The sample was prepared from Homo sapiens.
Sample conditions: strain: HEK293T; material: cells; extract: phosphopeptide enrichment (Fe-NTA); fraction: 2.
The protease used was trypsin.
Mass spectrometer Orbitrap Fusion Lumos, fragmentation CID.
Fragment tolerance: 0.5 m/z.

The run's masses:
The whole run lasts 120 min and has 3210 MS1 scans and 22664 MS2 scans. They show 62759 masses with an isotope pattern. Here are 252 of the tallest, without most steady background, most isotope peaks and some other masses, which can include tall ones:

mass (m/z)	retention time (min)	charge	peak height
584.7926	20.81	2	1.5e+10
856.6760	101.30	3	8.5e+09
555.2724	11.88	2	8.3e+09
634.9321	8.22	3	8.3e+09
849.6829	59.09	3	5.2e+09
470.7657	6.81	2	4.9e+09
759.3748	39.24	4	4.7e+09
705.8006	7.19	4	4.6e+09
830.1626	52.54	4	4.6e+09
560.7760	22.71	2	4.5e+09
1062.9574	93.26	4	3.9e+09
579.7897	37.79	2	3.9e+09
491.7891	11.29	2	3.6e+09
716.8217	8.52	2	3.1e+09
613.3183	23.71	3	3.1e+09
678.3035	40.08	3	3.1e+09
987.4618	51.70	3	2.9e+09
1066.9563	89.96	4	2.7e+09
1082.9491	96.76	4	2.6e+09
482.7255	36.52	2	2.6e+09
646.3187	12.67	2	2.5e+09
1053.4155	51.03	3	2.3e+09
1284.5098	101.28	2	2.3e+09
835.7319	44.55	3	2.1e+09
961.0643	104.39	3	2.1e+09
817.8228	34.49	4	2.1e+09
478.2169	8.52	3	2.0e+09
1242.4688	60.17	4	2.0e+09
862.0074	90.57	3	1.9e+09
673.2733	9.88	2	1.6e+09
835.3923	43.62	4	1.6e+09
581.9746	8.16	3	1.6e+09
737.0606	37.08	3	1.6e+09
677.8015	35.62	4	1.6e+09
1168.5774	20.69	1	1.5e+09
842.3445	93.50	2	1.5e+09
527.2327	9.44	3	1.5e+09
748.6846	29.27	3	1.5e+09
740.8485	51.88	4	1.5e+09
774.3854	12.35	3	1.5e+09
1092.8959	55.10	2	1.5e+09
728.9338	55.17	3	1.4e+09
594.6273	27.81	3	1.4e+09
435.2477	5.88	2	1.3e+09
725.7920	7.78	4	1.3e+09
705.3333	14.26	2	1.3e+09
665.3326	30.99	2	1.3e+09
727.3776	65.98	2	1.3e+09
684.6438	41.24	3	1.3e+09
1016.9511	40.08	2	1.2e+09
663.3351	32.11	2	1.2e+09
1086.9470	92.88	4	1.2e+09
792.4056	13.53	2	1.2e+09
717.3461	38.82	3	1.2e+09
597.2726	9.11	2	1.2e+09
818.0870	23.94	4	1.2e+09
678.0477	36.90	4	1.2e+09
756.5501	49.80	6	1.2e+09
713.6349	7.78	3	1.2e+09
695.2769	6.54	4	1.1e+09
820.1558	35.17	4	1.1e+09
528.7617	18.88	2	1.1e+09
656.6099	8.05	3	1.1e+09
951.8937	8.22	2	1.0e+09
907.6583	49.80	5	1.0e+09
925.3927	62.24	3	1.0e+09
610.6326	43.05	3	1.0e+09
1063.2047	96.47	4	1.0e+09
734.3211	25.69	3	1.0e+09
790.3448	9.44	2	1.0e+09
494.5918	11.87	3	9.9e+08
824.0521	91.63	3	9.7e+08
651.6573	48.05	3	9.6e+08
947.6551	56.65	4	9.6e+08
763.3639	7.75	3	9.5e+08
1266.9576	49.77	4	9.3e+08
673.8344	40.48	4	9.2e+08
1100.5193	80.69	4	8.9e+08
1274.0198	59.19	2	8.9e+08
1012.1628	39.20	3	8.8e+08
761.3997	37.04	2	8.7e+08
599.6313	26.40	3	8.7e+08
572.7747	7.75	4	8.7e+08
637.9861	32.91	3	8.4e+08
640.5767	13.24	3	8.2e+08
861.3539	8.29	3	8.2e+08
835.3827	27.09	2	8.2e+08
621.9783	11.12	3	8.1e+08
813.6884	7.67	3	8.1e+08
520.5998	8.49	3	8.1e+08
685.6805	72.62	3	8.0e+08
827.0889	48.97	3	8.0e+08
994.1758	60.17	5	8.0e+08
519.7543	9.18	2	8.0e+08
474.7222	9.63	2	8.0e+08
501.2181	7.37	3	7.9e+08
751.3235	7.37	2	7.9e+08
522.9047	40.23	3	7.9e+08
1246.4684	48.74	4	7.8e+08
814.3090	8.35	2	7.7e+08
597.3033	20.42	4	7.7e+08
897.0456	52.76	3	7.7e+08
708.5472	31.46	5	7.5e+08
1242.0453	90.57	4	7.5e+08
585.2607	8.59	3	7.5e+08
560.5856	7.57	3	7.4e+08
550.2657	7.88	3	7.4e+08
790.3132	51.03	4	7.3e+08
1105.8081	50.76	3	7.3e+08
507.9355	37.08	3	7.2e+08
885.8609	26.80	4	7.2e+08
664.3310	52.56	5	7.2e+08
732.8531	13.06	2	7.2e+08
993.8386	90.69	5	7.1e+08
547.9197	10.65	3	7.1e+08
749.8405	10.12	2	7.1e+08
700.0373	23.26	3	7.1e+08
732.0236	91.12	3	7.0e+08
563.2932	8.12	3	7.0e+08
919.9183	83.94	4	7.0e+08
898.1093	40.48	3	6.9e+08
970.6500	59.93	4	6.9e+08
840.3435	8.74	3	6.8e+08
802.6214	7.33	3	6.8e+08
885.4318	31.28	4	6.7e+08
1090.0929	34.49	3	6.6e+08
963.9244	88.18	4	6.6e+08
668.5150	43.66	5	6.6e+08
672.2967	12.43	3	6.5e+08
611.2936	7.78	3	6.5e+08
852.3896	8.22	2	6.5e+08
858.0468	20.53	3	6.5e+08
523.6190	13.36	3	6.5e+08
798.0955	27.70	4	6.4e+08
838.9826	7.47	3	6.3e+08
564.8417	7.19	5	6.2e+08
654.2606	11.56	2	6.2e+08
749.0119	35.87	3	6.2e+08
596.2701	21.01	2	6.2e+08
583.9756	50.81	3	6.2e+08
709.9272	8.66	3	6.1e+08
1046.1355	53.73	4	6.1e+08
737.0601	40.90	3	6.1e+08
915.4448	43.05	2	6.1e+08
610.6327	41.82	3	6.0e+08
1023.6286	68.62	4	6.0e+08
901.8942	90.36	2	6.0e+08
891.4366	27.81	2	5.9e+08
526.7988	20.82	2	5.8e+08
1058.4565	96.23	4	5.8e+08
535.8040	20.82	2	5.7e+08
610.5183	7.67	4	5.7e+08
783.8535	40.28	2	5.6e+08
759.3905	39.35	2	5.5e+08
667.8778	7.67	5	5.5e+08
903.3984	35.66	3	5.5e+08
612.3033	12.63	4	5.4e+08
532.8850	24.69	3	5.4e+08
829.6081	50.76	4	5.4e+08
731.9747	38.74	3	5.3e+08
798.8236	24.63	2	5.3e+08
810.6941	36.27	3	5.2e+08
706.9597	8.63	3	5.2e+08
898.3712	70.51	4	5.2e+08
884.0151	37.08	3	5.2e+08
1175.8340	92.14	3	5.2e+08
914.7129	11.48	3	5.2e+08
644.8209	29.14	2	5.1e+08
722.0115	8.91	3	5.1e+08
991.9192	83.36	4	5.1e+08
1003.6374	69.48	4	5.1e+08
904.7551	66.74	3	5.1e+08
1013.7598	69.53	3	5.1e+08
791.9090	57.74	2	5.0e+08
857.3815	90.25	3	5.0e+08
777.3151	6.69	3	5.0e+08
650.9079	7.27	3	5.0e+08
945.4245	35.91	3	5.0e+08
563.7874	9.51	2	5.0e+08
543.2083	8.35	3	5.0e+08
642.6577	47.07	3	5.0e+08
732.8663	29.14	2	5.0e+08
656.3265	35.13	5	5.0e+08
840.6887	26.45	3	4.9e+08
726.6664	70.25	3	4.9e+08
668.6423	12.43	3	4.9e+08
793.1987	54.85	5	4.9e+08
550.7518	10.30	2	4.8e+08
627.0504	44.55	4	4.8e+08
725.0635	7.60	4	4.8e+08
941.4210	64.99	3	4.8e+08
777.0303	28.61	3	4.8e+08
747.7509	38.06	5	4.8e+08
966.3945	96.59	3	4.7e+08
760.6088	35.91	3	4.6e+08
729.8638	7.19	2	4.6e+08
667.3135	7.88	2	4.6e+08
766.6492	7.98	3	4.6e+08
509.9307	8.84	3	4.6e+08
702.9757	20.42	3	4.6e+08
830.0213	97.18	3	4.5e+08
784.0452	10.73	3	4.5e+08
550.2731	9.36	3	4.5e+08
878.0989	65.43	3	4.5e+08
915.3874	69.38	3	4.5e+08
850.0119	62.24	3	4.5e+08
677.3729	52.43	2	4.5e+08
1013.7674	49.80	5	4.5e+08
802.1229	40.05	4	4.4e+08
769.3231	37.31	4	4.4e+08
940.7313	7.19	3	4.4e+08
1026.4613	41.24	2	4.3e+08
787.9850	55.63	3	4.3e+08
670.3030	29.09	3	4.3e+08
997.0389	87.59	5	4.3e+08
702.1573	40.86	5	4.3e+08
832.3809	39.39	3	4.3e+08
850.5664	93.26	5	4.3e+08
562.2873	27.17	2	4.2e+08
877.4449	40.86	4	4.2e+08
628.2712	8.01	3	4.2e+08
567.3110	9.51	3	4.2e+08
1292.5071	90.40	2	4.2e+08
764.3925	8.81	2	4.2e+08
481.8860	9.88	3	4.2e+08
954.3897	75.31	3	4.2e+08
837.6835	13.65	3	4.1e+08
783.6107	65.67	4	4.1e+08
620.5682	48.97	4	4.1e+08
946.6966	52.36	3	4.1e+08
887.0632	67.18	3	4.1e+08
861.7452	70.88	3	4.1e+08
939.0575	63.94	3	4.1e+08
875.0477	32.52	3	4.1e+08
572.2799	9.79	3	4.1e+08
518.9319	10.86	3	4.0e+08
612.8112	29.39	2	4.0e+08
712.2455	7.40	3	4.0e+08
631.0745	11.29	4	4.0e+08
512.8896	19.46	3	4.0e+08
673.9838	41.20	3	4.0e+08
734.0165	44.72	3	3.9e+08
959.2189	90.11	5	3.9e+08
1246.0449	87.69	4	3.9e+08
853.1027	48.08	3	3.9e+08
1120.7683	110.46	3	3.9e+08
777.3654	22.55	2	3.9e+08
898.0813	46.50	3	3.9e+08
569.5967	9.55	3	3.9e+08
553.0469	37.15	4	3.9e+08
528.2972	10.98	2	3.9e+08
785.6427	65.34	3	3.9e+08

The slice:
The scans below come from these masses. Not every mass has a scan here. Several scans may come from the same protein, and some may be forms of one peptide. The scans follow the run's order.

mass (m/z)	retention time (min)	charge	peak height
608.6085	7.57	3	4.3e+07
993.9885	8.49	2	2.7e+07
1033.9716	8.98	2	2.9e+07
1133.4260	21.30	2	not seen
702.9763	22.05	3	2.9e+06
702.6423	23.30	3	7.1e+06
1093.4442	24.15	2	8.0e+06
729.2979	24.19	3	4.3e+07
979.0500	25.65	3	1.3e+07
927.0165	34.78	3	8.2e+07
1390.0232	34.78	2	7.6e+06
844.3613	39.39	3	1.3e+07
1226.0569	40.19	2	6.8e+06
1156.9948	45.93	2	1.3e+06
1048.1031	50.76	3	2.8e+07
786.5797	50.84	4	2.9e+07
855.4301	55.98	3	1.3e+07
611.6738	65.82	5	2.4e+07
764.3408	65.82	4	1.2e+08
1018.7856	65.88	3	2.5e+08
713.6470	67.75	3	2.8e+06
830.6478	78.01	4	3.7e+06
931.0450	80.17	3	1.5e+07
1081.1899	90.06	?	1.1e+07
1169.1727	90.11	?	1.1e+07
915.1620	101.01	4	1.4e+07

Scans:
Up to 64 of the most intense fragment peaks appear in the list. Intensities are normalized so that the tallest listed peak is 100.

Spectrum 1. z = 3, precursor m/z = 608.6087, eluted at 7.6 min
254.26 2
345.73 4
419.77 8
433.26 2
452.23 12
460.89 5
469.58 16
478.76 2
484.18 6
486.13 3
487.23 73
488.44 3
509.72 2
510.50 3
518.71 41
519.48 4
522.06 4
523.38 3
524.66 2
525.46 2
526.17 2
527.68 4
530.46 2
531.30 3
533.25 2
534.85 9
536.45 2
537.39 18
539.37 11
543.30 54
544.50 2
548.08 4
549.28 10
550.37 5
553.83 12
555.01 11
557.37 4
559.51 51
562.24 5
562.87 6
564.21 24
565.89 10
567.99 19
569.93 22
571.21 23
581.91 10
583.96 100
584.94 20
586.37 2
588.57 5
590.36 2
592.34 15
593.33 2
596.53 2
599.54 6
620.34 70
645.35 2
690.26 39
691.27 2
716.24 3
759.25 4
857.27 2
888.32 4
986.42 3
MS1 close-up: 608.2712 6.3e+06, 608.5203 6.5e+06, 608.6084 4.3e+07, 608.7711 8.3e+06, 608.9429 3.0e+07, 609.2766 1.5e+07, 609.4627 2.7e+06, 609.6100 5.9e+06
Match: (+229.16)-SST(+79.97)PRES(+79.97)PC(+57.02)GK(+229.16)
ID confidence: 0.80
Lower-ranked matches: (+229.16)-S(+79.97)STPRES(+79.97)PC(+57.02)GK(+229.16), 0.10
Too few site-determining ions to place the modification firmly.
Explained peaks (top candidate): y2 433.26 | y4 690.26 | y4++ 345.73 | y5 857.27 | y6 986.42 | y8++ 620.34 | b5++ 419.77 | b6++ 484.18 | b7++ 567.99 | b3-H3PO4 487.23 | b7-H3PO4++ 518.71 | a3 557.37 | y4 iso1 691.27

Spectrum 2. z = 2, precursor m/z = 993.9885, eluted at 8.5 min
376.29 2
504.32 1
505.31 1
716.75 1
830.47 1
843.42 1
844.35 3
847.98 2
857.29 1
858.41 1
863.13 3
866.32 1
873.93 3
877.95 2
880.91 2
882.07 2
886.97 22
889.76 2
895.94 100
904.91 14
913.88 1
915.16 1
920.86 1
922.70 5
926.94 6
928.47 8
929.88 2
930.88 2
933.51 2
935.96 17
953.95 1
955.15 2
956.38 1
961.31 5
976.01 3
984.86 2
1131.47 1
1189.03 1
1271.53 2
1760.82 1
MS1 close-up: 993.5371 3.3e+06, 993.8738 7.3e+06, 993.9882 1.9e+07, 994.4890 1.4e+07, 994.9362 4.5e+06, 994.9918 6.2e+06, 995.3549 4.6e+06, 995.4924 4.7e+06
Match: (+229.16)-ASTSK(+229.16)S(+79.97)ESS(+79.97)QK(+229.16)
ID confidence: 0.35
Lower-ranked matches: (+229.16)-ASTSK(+229.16)S(+79.97)ES(+79.97)SQK(+229.16), 0.30; (+229.16)-ASTSK(+229.16)SES(+79.97)S(+79.97)QK(+229.16), 0.15
Too few site-determining ions to place the modification firmly.
Explained peaks (top candidate): y1 376.29 | y2 504.32 | y5 886.97 | y10++ 844.35 | b5 933.51 | y6-H3PO4 956.38 | b7-H3PO4 1131.47 | precursor-H2O++ 984.86

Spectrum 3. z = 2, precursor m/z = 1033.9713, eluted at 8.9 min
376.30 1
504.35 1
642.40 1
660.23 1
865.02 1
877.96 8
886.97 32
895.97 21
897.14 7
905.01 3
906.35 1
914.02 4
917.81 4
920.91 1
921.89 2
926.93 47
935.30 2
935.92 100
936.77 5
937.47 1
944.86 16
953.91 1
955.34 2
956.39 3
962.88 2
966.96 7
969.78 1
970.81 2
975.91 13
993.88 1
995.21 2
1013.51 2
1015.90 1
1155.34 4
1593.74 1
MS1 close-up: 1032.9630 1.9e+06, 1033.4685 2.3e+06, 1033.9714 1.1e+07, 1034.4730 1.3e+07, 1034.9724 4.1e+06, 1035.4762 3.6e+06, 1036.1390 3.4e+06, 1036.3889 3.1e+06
Match: (+229.16)-AS(+79.97)TSK(+229.16)S(+79.97)ESS(+79.97)QK(+229.16)
ID confidence: 0.15
Lower-ranked matches: (+229.16)-AS(+79.97)TSK(+229.16)S(+79.97)ES(+79.97)SQK(+229.16), 0.15; (+229.16)-ASTS(+79.97)K(+229.16)S(+79.97)ESS(+79.97)QK(+229.16), 0.10; (+229.16)-ASTS(+79.97)K(+229.16)S(+79.97)ES(+79.97)SQK(+229.16), 0.10
Too few site-determining ions to place the modification firmly.
Explained peaks (top candidate): y1 376.30 | y2 504.35 | y5 886.97 | b5 1013.51 | y4-H3PO4 660.23 | y6-H3PO4 956.39 | b10-H3PO4 1593.74

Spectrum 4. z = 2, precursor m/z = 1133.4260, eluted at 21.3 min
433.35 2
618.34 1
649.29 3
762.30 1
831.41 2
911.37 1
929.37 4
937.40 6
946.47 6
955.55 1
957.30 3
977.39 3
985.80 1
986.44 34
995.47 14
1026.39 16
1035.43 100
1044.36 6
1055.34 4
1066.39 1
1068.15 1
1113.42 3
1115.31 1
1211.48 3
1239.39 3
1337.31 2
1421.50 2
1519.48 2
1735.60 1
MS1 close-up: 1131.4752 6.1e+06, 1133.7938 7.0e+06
Match: (+229.16)-RYS(+79.97)GS(+79.97)DS(+79.97)DS(+79.97)ISEGK(+229.16)
ID confidence: 0.90
Explained peaks: y2 433.35 | y4 649.29 | y5 762.30 | y6 929.37 | y7 1044.36 | y8 1211.48 | b6 1055.34 | b8 1337.31 | y6-H3PO4 831.41 | y6-H2O 911.37 | y7-H3PO4 946.47 | y7-H2O 1026.39 | y8-H3PO4 1113.42 | b3-H3PO4 618.34 | b6-H3PO4 957.30 | b8-H3PO4 1239.39 | b10-H3PO4 1519.48 | b12-H3PO4 1735.60

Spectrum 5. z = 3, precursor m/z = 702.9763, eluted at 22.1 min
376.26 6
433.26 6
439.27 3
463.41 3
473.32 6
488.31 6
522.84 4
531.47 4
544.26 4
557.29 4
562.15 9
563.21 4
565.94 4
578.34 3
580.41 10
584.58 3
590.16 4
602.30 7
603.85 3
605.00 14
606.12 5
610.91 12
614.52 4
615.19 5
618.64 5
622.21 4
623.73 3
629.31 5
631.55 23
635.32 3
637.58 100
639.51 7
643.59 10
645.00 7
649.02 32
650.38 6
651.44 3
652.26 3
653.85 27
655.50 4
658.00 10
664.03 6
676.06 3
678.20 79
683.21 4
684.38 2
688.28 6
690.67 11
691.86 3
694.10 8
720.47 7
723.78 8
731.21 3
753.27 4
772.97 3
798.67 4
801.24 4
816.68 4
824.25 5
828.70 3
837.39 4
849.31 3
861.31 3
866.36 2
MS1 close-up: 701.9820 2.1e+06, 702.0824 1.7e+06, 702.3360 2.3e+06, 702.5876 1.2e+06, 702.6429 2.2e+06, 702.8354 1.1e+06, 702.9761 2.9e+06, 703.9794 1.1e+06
Match: (+229.16)-RYSGS(+79.97)DS(+79.97)DSISEGK(+229.16) as its M+1 isotope
ID confidence: 0.45
Lower-ranked matches: (+229.16)-RYS(+79.97)GSDS(+79.97)DSISEGK(+229.16) as its M+1 isotope, 0.20
Too few site-determining ions to place the modification firmly.
Explained peaks (top candidate): y1 376.26 | y2 433.26 | y3 562.15 | y4 649.02 | y6 849.31 | b8-H3PO4++ 580.41 | b11-H3PO4++ 723.78 | y3 iso1 563.21

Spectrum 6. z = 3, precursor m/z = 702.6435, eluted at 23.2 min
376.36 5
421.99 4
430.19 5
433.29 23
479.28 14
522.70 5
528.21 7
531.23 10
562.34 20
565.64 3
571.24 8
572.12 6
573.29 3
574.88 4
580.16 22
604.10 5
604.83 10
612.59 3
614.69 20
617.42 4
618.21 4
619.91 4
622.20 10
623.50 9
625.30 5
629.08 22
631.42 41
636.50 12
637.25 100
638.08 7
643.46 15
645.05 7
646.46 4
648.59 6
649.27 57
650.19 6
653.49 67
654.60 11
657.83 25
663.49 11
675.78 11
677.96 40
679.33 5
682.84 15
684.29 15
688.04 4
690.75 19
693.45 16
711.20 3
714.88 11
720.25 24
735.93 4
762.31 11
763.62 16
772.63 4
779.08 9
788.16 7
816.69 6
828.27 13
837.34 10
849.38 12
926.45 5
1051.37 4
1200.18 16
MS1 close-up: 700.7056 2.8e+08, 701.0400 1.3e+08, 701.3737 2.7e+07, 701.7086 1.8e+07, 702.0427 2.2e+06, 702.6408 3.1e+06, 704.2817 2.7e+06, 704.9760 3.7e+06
Relative to scan 4, this peptide measures about 159.93 Da lighter. Recurring here: that scan's y2, y4 and y5. Shifted by that mass: that scan's y8 to 1051.37.
Match: (+229.16)-RYS(+79.97)GS(+79.97)DSDSISEGK(+229.16)
ID confidence: 0.90
Explained peaks: y1 376.36 | y2 433.29 | y3 562.34 | y4 649.27 | y5 762.31 | y6 849.38 | y8 1051.37 | y12++ 779.08 | b6++ 528.21 | b8++ 629.08 | b12++ 837.34 | y4-H2O 631.42 | b2-H2O 531.23 | b5-H3PO4++ 421.99 | b6-H3PO4++ 479.28 | b7-H3PO4++ 522.70 | b8-H3PO4++ 580.16 | b10-H2O++ 720.25 | b12-H3PO4++ 788.16 | b12-H2O++ 828.27 | b13-H3PO4++ 816.69 | y4 iso1 650.19

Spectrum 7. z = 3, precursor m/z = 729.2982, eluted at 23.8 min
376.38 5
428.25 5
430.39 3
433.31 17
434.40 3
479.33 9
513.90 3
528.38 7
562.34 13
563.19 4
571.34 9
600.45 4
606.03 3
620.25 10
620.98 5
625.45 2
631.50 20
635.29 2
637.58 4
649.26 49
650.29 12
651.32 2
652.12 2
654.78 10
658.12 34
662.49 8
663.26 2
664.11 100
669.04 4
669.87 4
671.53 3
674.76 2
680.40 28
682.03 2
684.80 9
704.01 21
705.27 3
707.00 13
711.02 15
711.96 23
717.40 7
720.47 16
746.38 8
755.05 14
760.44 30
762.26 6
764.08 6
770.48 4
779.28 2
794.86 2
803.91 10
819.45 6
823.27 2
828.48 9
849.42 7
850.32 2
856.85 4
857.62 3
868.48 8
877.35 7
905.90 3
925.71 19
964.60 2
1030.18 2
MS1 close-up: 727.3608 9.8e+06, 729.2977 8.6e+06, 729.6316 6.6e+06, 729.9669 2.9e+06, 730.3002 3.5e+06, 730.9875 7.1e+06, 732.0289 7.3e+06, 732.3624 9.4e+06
Compared with scan 6, this peptide measures about 79.96 Da heavier. The peaks in common include scan 6's y1, y2, y3, y4 and y6. Moved by the same mass, divided by the ion's charge: that scan's b12++ to 877.35, y12++ to 819.45.
Match: (+229.16)-RYS(+79.97)GS(+79.97)DS(+79.97)DSISEGK(+229.16)
ID confidence: 0.60
Lower-ranked matches: (+229.16)-RY(+79.97)SGS(+79.97)DS(+79.97)DSISEGK(+229.16), 0.20; (+229.16)-RY(+79.97)S(+79.97)GSDS(+79.97)DSISEGK(+229.16), 0.15
Too few site-determining ions to place the modification firmly.
Explained peaks (top candidate): y1 376.38 | y2 433.31 | y3 562.34 | y4 649.26 | y6 849.42 | y7 964.60 | y12++ 819.45 | b12++ 877.35 | b13++ 905.90 | y10-H3PO4++ 658.12 | y12-H3PO4++ 770.48 | b6-H3PO4++ 479.33 | b8-H3PO4++ 620.25 | b9-H3PO4++ 664.11 | b10-H3PO4++ 720.47 | b10-H2O++ 760.44 | b11-H3PO4++ 764.08 | b11-H2O++ 803.91 | b12-H3PO4++ 828.48 | b13-H3PO4++ 856.85 | y2 iso1 434.40 | y3 iso1 563.19 | y4 iso1 650.29 | y6 iso1 850.32

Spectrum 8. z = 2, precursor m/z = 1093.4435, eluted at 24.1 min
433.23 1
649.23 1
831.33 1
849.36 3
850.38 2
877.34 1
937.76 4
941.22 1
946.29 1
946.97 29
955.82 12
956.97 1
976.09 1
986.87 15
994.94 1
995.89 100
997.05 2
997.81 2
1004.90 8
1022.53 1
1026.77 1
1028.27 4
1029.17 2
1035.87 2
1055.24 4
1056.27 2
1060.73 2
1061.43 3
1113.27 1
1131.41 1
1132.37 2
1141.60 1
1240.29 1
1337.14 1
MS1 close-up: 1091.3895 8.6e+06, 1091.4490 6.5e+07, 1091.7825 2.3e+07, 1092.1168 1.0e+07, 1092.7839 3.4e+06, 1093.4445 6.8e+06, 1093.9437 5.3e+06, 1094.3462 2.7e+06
Match: (+229.16)-RYS(+79.97)GS(+79.97)DS(+79.97)DSISEGK(+229.16)
ID confidence: 0.25
Lower-ranked matches: (+229.16)-RYS(+79.97)GS(+79.97)DSDS(+79.97)ISEGK(+229.16), 0.10; (+229.16)-RY(+79.97)S(+79.97)GSDS(+79.97)DSISEGK(+229.16), 0.05; (+229.16)-RY(+79.97)SGS(+79.97)DS(+79.97)DSISEGK(+229.16), 0.05
Too few site-determining ions to place the modification firmly.
Explained peaks (top candidate): y2 433.23 | y4 649.23 | y6 849.36 | b6 1055.24 | y6 iso1 850.38 | b6 iso1 1056.27

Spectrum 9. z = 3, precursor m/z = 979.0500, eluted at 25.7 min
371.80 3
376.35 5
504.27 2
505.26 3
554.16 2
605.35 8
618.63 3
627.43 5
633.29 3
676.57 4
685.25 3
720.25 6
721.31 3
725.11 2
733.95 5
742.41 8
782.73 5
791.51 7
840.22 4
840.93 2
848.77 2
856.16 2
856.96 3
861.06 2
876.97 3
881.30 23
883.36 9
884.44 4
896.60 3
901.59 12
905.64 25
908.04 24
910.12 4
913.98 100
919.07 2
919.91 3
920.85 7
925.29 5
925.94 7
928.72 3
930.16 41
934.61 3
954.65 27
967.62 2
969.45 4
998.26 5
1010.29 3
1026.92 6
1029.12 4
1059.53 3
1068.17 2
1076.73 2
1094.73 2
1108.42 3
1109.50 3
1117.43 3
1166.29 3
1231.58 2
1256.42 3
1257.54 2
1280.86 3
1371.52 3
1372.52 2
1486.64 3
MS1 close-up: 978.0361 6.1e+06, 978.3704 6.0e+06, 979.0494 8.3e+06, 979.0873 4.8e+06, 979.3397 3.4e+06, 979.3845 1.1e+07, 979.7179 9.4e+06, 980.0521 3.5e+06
Match: (+229.16)-RQIDS(+79.97)S(+79.97)EEDDDEEDYDNDK(+229.16)
ID confidence: 0.99
Explained peaks: y1 376.35 | y3 605.35 | y4 720.25 | y5 883.36 | y8 1256.42 | y9 1371.52 | y10 1486.64 | y13++ 930.16 | b3 627.43 | b4 742.41 | b10++ 782.73 | b13++ 969.45 | b14++ 1026.92 | b15++ 1108.42 | b7-H3PO4++ 554.16 | b9-H3PO4++ 676.57 | b10-H3PO4++ 733.95 | b11-H3PO4++ 791.51 | b18-H3PO4++ 1231.58 | a5 881.30 | y4 iso1 721.31 | y5 iso1 884.44 | y8 iso1 1257.54 | y9 iso1 1372.52

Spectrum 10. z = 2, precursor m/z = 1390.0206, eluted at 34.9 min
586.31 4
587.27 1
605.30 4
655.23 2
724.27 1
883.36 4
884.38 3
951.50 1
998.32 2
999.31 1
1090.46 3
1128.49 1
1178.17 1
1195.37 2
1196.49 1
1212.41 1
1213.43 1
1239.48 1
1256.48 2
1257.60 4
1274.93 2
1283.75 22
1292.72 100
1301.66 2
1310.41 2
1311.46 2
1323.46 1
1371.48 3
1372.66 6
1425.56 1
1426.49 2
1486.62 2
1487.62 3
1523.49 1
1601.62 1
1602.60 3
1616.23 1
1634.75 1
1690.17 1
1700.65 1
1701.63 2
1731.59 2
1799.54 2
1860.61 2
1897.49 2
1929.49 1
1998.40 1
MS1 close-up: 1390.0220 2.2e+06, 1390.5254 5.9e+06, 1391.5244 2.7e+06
Compared with scan 9, this peptide measures about 156.10 Da lighter. Shared peaks include that scan's y3, y5, y8, y9 and y10. Moved by the same mass: that scan's b4 to 586.31 (b3 here).
Match: (+229.16)-QIDS(+79.97)S(+79.97)EEDDDEEDYDNDK(+229.16)
ID confidence: 0.90
Explained peaks: y3 605.30 | y5 883.36 | y8 1256.48 | y9 1371.48 | y10 1486.62 | b3 586.31 | b10 1523.49 | b4-H3PO4 655.23 | b6-H3PO4 951.50 | b8-H3PO4 1195.37 | b9-H3PO4 1310.41 | b10-H3PO4 1425.56 | y5 iso1 884.38 | b8-H3PO4 iso1 1196.49 | b9-H3PO4 iso1 1311.46 | b10-H3PO4 iso1 1426.49

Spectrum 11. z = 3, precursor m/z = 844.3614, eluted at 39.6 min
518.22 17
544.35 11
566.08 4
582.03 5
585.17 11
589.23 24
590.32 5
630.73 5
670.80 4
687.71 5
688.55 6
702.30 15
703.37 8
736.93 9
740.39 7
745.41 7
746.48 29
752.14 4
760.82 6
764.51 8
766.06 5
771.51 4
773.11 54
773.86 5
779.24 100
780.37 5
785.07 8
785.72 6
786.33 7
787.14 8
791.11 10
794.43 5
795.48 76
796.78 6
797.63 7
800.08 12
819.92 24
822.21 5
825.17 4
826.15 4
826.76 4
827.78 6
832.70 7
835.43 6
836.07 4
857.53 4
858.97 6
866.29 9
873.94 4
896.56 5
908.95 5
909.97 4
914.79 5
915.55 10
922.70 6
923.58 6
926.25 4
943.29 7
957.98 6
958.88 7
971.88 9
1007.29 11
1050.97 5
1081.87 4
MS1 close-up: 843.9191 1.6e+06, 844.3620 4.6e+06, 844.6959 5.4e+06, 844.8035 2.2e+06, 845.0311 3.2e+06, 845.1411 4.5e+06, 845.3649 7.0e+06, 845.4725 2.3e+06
Match: (+229.16)-S(+79.97)RTS(+79.97)VQT(+79.97)EDDQLIAGQSAR
ID confidence: 0.35
Lower-ranked matches: (+229.16)-SRT(+79.97)S(+79.97)VQT(+79.97)EDDQLIAGQSAR, 0.35; (+229.16)-S(+79.97)RT(+79.97)SVQT(+79.97)EDDQLIAGQSAR, 0.15
Too few site-determining ions to place the modification firmly.
Explained peaks (top candidate): y5 518.22 | y6 589.23 | y7 702.30 | b12++ 915.55 | b13++ 971.88 | b14++ 1007.29 | b8-H3PO4++ 630.73 | b12-H3PO4++ 866.29 | b16-H3PO4++ 1050.97 | y6 iso1 590.32 | y7 iso1 703.37

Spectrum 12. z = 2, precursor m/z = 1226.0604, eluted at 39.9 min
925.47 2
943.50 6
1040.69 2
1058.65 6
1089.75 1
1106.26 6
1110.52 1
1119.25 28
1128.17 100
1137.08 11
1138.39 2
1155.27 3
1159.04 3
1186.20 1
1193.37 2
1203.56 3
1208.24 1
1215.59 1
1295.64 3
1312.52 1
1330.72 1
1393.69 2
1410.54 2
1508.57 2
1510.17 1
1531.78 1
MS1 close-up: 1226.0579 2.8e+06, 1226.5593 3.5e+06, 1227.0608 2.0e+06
Match: (+229.16)-S(+79.97)RTS(+79.97)VQTEDDQLIAGQSAR
ID confidence: 0.20
Lower-ranked matches: (+229.16)-SRT(+79.97)S(+79.97)VQTEDDQLIAGQSAR, 0.15; (+229.16)-S(+79.97)RT(+79.97)SVQTEDDQLIAGQSAR, 0.10
Too few site-determining ions to place the modification firmly.
Explained peaks (top candidate): y9 943.50 | y10 1058.65 | y10-H2O 1040.69 | b9-H3PO4 1295.64 | b10-H3PO4 1410.54

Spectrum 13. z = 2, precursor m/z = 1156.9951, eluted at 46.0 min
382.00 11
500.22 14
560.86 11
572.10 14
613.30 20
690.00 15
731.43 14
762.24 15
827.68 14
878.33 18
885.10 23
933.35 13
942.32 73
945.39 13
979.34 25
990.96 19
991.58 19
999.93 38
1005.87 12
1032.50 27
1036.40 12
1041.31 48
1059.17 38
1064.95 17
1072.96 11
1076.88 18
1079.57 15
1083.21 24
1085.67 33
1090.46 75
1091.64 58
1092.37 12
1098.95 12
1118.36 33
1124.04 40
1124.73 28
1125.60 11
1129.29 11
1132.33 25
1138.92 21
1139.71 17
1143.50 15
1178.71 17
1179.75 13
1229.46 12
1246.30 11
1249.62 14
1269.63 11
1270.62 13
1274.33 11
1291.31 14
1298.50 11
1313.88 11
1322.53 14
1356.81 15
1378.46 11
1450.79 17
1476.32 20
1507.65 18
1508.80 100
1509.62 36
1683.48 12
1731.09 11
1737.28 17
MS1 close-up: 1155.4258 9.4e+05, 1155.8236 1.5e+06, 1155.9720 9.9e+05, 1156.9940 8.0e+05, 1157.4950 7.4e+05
Match: (+229.16)-NGVIQHTGAAAEEFNDDT(+79.97)D
ID confidence: 0.99
Explained peaks: b3 500.22 | b4 613.30 | b6 878.33 | b7 979.34 | b8 1036.40 | b10 1178.71 | b11 1249.62 | b12 1378.46 | b13 1507.65 | b16++ 942.32 | b17++ 999.93 | y5-H3PO4 560.86 | y15-NH3 1683.48 | b18-H3PO4++ 1041.31 | b18++ or b9-NH3 1090.46 | b10 iso1 1179.75

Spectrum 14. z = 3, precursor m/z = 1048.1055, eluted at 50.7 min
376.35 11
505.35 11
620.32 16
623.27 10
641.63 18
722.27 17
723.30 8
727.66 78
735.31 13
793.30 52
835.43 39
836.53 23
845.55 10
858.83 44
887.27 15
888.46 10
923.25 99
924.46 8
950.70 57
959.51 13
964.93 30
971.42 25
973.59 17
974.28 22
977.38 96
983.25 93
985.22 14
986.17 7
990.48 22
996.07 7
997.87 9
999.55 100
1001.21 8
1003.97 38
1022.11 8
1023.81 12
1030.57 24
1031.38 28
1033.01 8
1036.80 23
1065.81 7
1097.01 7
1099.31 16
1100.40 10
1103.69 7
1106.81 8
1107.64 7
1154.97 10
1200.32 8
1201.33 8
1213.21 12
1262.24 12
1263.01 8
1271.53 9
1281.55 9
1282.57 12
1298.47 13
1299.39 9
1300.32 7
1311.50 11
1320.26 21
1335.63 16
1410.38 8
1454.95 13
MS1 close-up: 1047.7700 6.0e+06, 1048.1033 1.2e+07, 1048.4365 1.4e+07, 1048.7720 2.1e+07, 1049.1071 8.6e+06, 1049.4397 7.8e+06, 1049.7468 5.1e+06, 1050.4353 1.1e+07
Match: (+229.16)-QQHVISTEEGDMMETNS(+79.97)T(+79.97)DDEK(+229.16)
ID confidence: 0.75
Lower-ranked matches: (+229.16)-QQHVISTEEGDMMET(+79.97)NS(+79.97)TDDEK(+229.16), 0.20
Too few site-determining ions to place the modification firmly.
Explained peaks (top candidate): y1 376.35 | y2 505.35 | y3 620.32 | y4 735.31 | y8 1298.47 | y11++ 845.55 | y14++ 996.07 | b3 623.27 | b4 722.27 | b5 835.43 | b9 1281.55 | b9++ 641.63 | b11++ 727.66 | b12++ 793.30 | b13++ 858.83 | b14++ 923.25 | b15++ 973.59 | b16++ 1030.57 | b19++ 1262.24 | y6-H3PO4 985.22 | y7-H3PO4 1099.31 | y8-H3PO4 1200.32 | y9-NH3 1410.38 | b19-H3PO4++ 1213.21 | b4 iso1 723.30 | b5 iso1 836.53 | y6-H3PO4 iso1 986.17 | y7-H3PO4 iso1 1100.40 | y8-H3PO4 iso1 1201.33 | y8 iso1 1299.39

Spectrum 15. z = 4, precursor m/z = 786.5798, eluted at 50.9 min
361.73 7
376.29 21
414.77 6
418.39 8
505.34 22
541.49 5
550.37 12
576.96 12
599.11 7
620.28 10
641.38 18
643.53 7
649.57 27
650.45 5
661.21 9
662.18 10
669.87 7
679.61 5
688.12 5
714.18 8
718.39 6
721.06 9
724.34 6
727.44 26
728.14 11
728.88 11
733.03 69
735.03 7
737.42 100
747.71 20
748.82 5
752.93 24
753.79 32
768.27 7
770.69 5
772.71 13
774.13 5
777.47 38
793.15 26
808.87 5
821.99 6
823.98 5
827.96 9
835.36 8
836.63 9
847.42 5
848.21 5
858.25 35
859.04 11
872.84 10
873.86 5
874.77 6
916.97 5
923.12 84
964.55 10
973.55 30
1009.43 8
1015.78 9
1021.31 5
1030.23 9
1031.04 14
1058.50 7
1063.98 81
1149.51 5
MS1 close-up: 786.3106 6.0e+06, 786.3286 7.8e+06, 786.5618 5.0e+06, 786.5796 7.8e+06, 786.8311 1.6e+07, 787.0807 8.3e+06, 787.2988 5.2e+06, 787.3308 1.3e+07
Match: (+229.16)-QQHVISTEEGDMMETNS(+79.97)T(+79.97)DDEK(+229.16) as its M+1 isotope
ID confidence: 0.75
Lower-ranked matches: (+229.16)-QQHVISTEEGDMMET(+79.97)NS(+79.97)TDDEK(+229.16) as its M+1 isotope, 0.15; (+229.16)-QQHVISTEEGDMMET(+79.97)NST(+79.97)DDEK(+229.16) as its M+1 isotope, 0.05
Too few site-determining ions to place the modification firmly.
Explained peaks (top candidate): y1 376.29 | y2 505.34 | y3 620.28 | b4++ 361.73 | b5 835.36 | b5++ 418.39 | b8++ 576.96 | b9++ 641.38 | b10++ 669.87 | b11++ 727.44 | b12++ 793.15 | b13++ 858.25 | b14++ 923.12 | b15++ 973.55 | y7-H3PO4++ 550.37 | b15-H2O++ 964.55

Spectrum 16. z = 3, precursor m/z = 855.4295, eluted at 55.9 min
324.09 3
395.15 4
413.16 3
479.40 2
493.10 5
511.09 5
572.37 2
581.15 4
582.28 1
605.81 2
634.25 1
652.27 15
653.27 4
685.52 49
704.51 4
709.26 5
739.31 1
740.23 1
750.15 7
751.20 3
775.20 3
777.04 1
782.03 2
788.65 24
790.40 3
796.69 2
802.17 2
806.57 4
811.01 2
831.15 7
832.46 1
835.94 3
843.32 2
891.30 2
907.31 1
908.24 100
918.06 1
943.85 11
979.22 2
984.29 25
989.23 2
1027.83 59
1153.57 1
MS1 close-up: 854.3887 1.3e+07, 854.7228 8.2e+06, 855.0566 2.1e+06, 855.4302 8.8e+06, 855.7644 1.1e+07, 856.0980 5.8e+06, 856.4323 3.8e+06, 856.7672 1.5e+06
Match: (+42.01)-S(+79.97)ETAPAAPAAPAPAEK(+229.16)T(+79.97)PVK(+229.16)
ID confidence: 0.45
Lower-ranked matches: (+42.01)-SET(+79.97)APAAPAAPAPAEK(+229.16)T(+79.97)PVK(+229.16), 0.40
Too few site-determining ions to place the modification firmly.
Explained peaks (top candidate): y8++ 704.51 | y10++ 788.65 | y13++ 908.24 | y14++ 943.85 | y16++ 1027.83 | y16+++ 685.52 | y17+++ 709.26 | b4 511.09 | b7 750.15 | b10 989.23 | y11-H3PO4++ 775.20 | b4-H3PO4 413.16 | b4-H2O 493.10 | b6-H3PO4 581.15 | b7-H3PO4 652.27 | b10-H3PO4 891.30 | b6-H3PO4 iso1 582.28 | b7-H3PO4 iso1 653.27 | b7 iso1 751.20

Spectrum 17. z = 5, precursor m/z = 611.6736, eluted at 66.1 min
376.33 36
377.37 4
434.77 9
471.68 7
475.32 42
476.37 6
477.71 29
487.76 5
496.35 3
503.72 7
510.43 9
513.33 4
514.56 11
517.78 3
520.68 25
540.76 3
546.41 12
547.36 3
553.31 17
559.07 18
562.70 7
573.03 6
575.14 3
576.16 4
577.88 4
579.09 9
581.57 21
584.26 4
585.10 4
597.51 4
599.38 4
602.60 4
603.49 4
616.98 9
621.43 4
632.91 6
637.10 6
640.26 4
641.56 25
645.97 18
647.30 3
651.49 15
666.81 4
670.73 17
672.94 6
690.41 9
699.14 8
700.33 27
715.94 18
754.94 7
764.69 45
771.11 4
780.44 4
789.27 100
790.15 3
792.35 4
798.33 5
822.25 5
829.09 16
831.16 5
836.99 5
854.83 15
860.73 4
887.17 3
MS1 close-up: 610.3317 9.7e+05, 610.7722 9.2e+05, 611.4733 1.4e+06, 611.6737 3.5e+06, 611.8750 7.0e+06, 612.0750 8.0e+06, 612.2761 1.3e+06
Match: (+229.16)-NRPDYVS(+79.97)EEEEDDEDFETAVK(+229.16)
ID confidence: 0.95
Explained peaks: y1 376.33 | y2 475.32 | y3 546.41 | b3 597.51 | b9++ 700.33 | b10++ 764.69 | y10-H2O++ 690.41 | b9-H3PO4++ 651.49 | b10-H3PO4++ 715.94 | b11-H3PO4++ 780.44 | y1 iso1 377.37 | y2 iso1 476.37 | y3 iso1 547.36

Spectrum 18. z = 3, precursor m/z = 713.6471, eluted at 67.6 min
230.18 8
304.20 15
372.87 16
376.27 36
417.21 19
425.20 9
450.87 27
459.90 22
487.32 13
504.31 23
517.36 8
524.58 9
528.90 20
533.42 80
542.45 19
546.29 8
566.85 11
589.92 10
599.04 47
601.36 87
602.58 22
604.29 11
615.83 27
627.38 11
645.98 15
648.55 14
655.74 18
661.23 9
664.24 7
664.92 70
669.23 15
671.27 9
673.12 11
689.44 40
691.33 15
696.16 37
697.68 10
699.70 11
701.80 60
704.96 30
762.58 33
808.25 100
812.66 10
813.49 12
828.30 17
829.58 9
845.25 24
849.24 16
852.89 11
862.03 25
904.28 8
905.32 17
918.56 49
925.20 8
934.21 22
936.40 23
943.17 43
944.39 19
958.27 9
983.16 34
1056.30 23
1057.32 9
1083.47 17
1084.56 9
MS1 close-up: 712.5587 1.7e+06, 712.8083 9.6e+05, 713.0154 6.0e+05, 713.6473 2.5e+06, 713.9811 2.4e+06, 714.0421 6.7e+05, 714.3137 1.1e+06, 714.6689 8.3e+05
Match: (+229.16)-TDASSASSFLDS(+79.97)DELER
ID confidence: 0.99
Explained peaks: y2 304.20 | y3 417.21 | y4 546.29 | y5 661.23 | y6 828.30 | y7 943.17 | y8 1056.30 | y8++ 528.90 | y10++ 645.98 | y11++ 689.44 | y16++ 905.32 | b3 517.36 | b4 604.29 | b5 691.33 | b7 849.24 | b8 936.40 | b9 1083.47 | b9++ 542.45 | b10++ 599.04 | b14++ 862.03 | b15++ 918.56 | b16++ 983.16 | y7-H3PO4 845.25 | y7-H2O 925.20 | b8-H2O++ 459.90 | b9-H2O++ 533.42 | b10-H2O++ 589.92 | b14-H2O++ 852.89 | y8 iso1 1057.32 | b9 iso1 1084.56

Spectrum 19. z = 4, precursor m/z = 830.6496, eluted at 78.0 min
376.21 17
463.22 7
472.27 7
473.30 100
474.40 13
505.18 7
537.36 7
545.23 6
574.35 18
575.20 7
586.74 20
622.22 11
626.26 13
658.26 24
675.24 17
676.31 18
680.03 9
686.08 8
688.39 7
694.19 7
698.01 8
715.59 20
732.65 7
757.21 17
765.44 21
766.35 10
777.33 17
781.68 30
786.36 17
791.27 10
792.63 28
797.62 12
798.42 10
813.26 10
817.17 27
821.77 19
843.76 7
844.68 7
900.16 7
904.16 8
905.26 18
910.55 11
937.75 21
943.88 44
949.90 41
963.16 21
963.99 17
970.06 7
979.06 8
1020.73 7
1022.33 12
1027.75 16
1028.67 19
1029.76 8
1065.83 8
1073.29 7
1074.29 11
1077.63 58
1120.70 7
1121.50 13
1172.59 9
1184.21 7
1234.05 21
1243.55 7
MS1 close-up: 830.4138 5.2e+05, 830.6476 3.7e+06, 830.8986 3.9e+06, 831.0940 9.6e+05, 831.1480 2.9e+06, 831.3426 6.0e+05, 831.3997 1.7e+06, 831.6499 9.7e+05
Match: (+229.16)-TDVIQGDDVADATS(+79.97)EVEVSSTSETTPK(+229.16)
ID confidence: 0.65
Lower-ranked matches: (+229.16)-TDVIQGDDVADAT(+79.97)SEVEVSSTSETTPK(+229.16), 0.20
Too few site-determining ions to place the modification firmly.
Explained peaks (top candidate): y1 376.21 | y2 473.30 | y3 574.35 | y4 675.24 | y11++ 698.01 | b3 545.23 | b4 658.26 | b5 786.36 | b10 1243.55 | b18++ 1077.63 | b17-H3PO4++ 979.06 | b18-H3PO4++ 1028.67 | b9 or y20-H2O++ 1172.59 | y2 iso1 474.40 | y3 iso1 575.20

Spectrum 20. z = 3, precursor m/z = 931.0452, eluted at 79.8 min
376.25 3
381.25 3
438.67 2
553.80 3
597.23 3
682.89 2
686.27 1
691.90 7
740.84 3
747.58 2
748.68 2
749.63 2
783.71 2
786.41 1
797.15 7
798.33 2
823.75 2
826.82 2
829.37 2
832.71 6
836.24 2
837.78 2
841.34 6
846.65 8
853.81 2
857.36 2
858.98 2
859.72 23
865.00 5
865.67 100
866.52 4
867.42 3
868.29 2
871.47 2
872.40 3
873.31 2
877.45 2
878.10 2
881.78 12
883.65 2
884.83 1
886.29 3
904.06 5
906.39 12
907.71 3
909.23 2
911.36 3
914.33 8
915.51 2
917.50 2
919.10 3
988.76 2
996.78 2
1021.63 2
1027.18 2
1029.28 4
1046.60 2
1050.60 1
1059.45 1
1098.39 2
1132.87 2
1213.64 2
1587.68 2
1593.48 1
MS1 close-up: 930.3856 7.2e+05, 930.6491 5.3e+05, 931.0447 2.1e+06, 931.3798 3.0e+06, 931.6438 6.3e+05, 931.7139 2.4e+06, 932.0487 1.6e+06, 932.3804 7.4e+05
Match: (+229.16)-TPEELDDS(+79.97)DFETEDFDVRS(+79.97)R
ID confidence: 0.95
Lower-ranked matches: (+229.16)-TPEELDDS(+79.97)DFET(+79.97)EDFDVRSR, 0.05
Too few site-determining ions to place the modification firmly.
Explained peaks (top candidate): y4 597.23 | y11++ 740.84 | y13++ 881.78 | b6 914.33 | b7 1029.28 | b13++ 909.23 | y6-H2O 841.34 | y6-H3PO4++ 381.25 | y9-H3PO4++ 553.80 | y11-H3PO4++ 691.90 | y13-H3PO4++ 832.71 | b9-H3PO4 1213.64 | b6 iso1 915.51

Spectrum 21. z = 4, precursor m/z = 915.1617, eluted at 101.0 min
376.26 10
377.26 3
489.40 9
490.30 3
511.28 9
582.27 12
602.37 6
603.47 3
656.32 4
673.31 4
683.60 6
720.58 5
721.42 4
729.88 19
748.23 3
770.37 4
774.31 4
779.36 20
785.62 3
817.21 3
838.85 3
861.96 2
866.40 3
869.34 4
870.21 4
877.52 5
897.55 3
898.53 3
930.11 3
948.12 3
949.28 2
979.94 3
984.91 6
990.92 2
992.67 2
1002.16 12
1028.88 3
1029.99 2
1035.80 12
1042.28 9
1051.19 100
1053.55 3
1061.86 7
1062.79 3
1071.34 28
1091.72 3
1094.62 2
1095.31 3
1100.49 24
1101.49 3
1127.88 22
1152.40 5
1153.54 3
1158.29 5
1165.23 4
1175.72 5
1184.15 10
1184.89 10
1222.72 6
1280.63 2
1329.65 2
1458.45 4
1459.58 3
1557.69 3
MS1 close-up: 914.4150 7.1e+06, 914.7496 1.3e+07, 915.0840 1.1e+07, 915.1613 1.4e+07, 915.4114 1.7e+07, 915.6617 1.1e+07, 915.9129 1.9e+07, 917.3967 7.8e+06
Match: (+229.16)-APLATGEDDDDEVPDLVENFDEAS(+79.97)K(+229.16)NEAN
ID confidence: 0.99
Explained peaks: y7 1042.28 | y11++ 774.31 | y16++ 1051.19 | y17++ 1100.49 | y18++ 1165.23 | y19++ 1222.72 | b3 511.28 | b4 582.27 | b7 869.34 | b11 1329.65 | b12 1458.45 | b12++ 729.88 | b13 1557.69 | b13++ 779.36 | y16-H3PO4++ or y15++ 1002.16

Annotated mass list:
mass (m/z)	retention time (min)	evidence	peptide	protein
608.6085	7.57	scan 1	(+229.16)-SST(+79.97)PRES(+79.97)PC(+57.02)GK(+229.16) (site uncertain)	RANBP2 (or a close relative)
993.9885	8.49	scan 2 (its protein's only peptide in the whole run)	(+229.16)-ASTSK(+229.16)S(+79.97)ESS(+79.97)QK(+229.16) (site uncertain)	RPS6 (rests on one peptide)
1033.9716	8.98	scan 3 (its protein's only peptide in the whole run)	(+229.16)-AS(+79.97)TSK(+229.16)S(+79.97)ESS(+79.97)QK(+229.16) (only a guess)	RPS6, if the peptide is right (rests on one peptide)
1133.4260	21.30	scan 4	(+229.16)-RYS(+79.97)GS(+79.97)DS(+79.97)DS(+79.97)ISEGK(+229.16)	CHD1
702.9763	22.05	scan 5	(+229.16)-RYSGS(+79.97)DS(+79.97)DSISEGK(+229.16) as its M+1 isotope (only a guess)	CHD1, if the peptide is right
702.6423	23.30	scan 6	(+229.16)-RYS(+79.97)GS(+79.97)DSDSISEGK(+229.16)	CHD1
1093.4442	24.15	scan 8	(+229.16)-RYS(+79.97)GS(+79.97)DS(+79.97)DSISEGK(+229.16) (only a guess)	CHD1, if the peptide is right
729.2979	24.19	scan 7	(+229.16)-RYS(+79.97)GS(+79.97)DS(+79.97)DSISEGK(+229.16) (site uncertain)	CHD1
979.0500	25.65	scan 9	(+229.16)-RQIDS(+79.97)S(+79.97)EEDDDEEDYDNDK(+229.16)	CHD1
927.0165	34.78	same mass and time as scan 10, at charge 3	(+229.16)-QIDS(+79.97)S(+79.97)EEDDDEEDYDNDK(+229.16)	CHD1
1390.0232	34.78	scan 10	(+229.16)-QIDS(+79.97)S(+79.97)EEDDDEEDYDNDK(+229.16)	CHD1
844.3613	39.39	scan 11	(+229.16)-S(+79.97)RTS(+79.97)VQT(+79.97)EDDQLIAGQSAR (site uncertain)	CTNNA1 (or a close relative)
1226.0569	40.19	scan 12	(+229.16)-S(+79.97)RTS(+79.97)VQTEDDQLIAGQSAR (only a guess)	CTNNA1 (or a close relative), if the peptide is right
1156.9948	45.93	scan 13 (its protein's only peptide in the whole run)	(+229.16)-NGVIQHTGAAAEEFNDDT(+79.97)D	RNF139 (rests on one peptide)
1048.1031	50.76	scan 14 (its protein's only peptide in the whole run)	(+229.16)-QQHVISTEEGDMMETNS(+79.97)T(+79.97)DDEK(+229.16) (site uncertain)	SAP130 (rests on one peptide)
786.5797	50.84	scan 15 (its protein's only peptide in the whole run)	(+229.16)-QQHVISTEEGDMMETNS(+79.97)T(+79.97)DDEK(+229.16) as its M+1 isotope (site uncertain)	SAP130 (rests on one peptide)
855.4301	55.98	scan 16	(+42.01)-S(+79.97)ETAPAAPAAPAPAEK(+229.16)T(+79.97)PVK(+229.16) (site uncertain)	H1-4
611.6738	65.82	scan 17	(+229.16)-NRPDYVS(+79.97)EEEEDDEDFETAVK(+229.16)	RANBP2
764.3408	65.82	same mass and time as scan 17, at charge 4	(+229.16)-NRPDYVS(+79.97)EEEEDDEDFETAVK(+229.16)	RANBP2
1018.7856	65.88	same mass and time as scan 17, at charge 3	(+229.16)-NRPDYVS(+79.97)EEEEDDEDFETAVK(+229.16)	RANBP2
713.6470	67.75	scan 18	(+229.16)-TDASSASSFLDS(+79.97)DELER	RBM39
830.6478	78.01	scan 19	(+229.16)-TDVIQGDDVADATS(+79.97)EVEVSSTSETTPK(+229.16) (site uncertain)	RANBP2
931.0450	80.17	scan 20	(+229.16)-TPEELDDS(+79.97)DFETEDFDVRS(+79.97)R (site uncertain)	CTNNA1
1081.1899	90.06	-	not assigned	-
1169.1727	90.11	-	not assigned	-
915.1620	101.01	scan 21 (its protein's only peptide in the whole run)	(+229.16)-APLATGEDDDDEVPDLVENFDEAS(+79.97)K(+229.16)NEAN	BTF3 (rests on one peptide)

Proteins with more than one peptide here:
- Scans 1, 17 and 19: 3 peptides of E3 SUMO-protein ligase RanBP2 (RANBP2, P49792). These scans cover residues 2456-2466, 2480-2506 and 2662-2682 of its 3224 residues. 1 of the peptides could also come from a close relative.
- Scans 4, 6, 7, 9 and 10: 3 peptides of Chromodomain-helicase-DNA-binding protein 1 (CHD1, O14646). These scans cover residues 211-229 and 1094-1107 of its 1710 residues. Scans 5 and 8 may belong here too.
- Scans 11 and 20: 2 peptides of Catenin alpha-1 (CTNNA1, P35221). These scans cover residues 634-670 of its 906 residues. 1 of the peptides could also come from a close relative. Scan 12 may belong here too.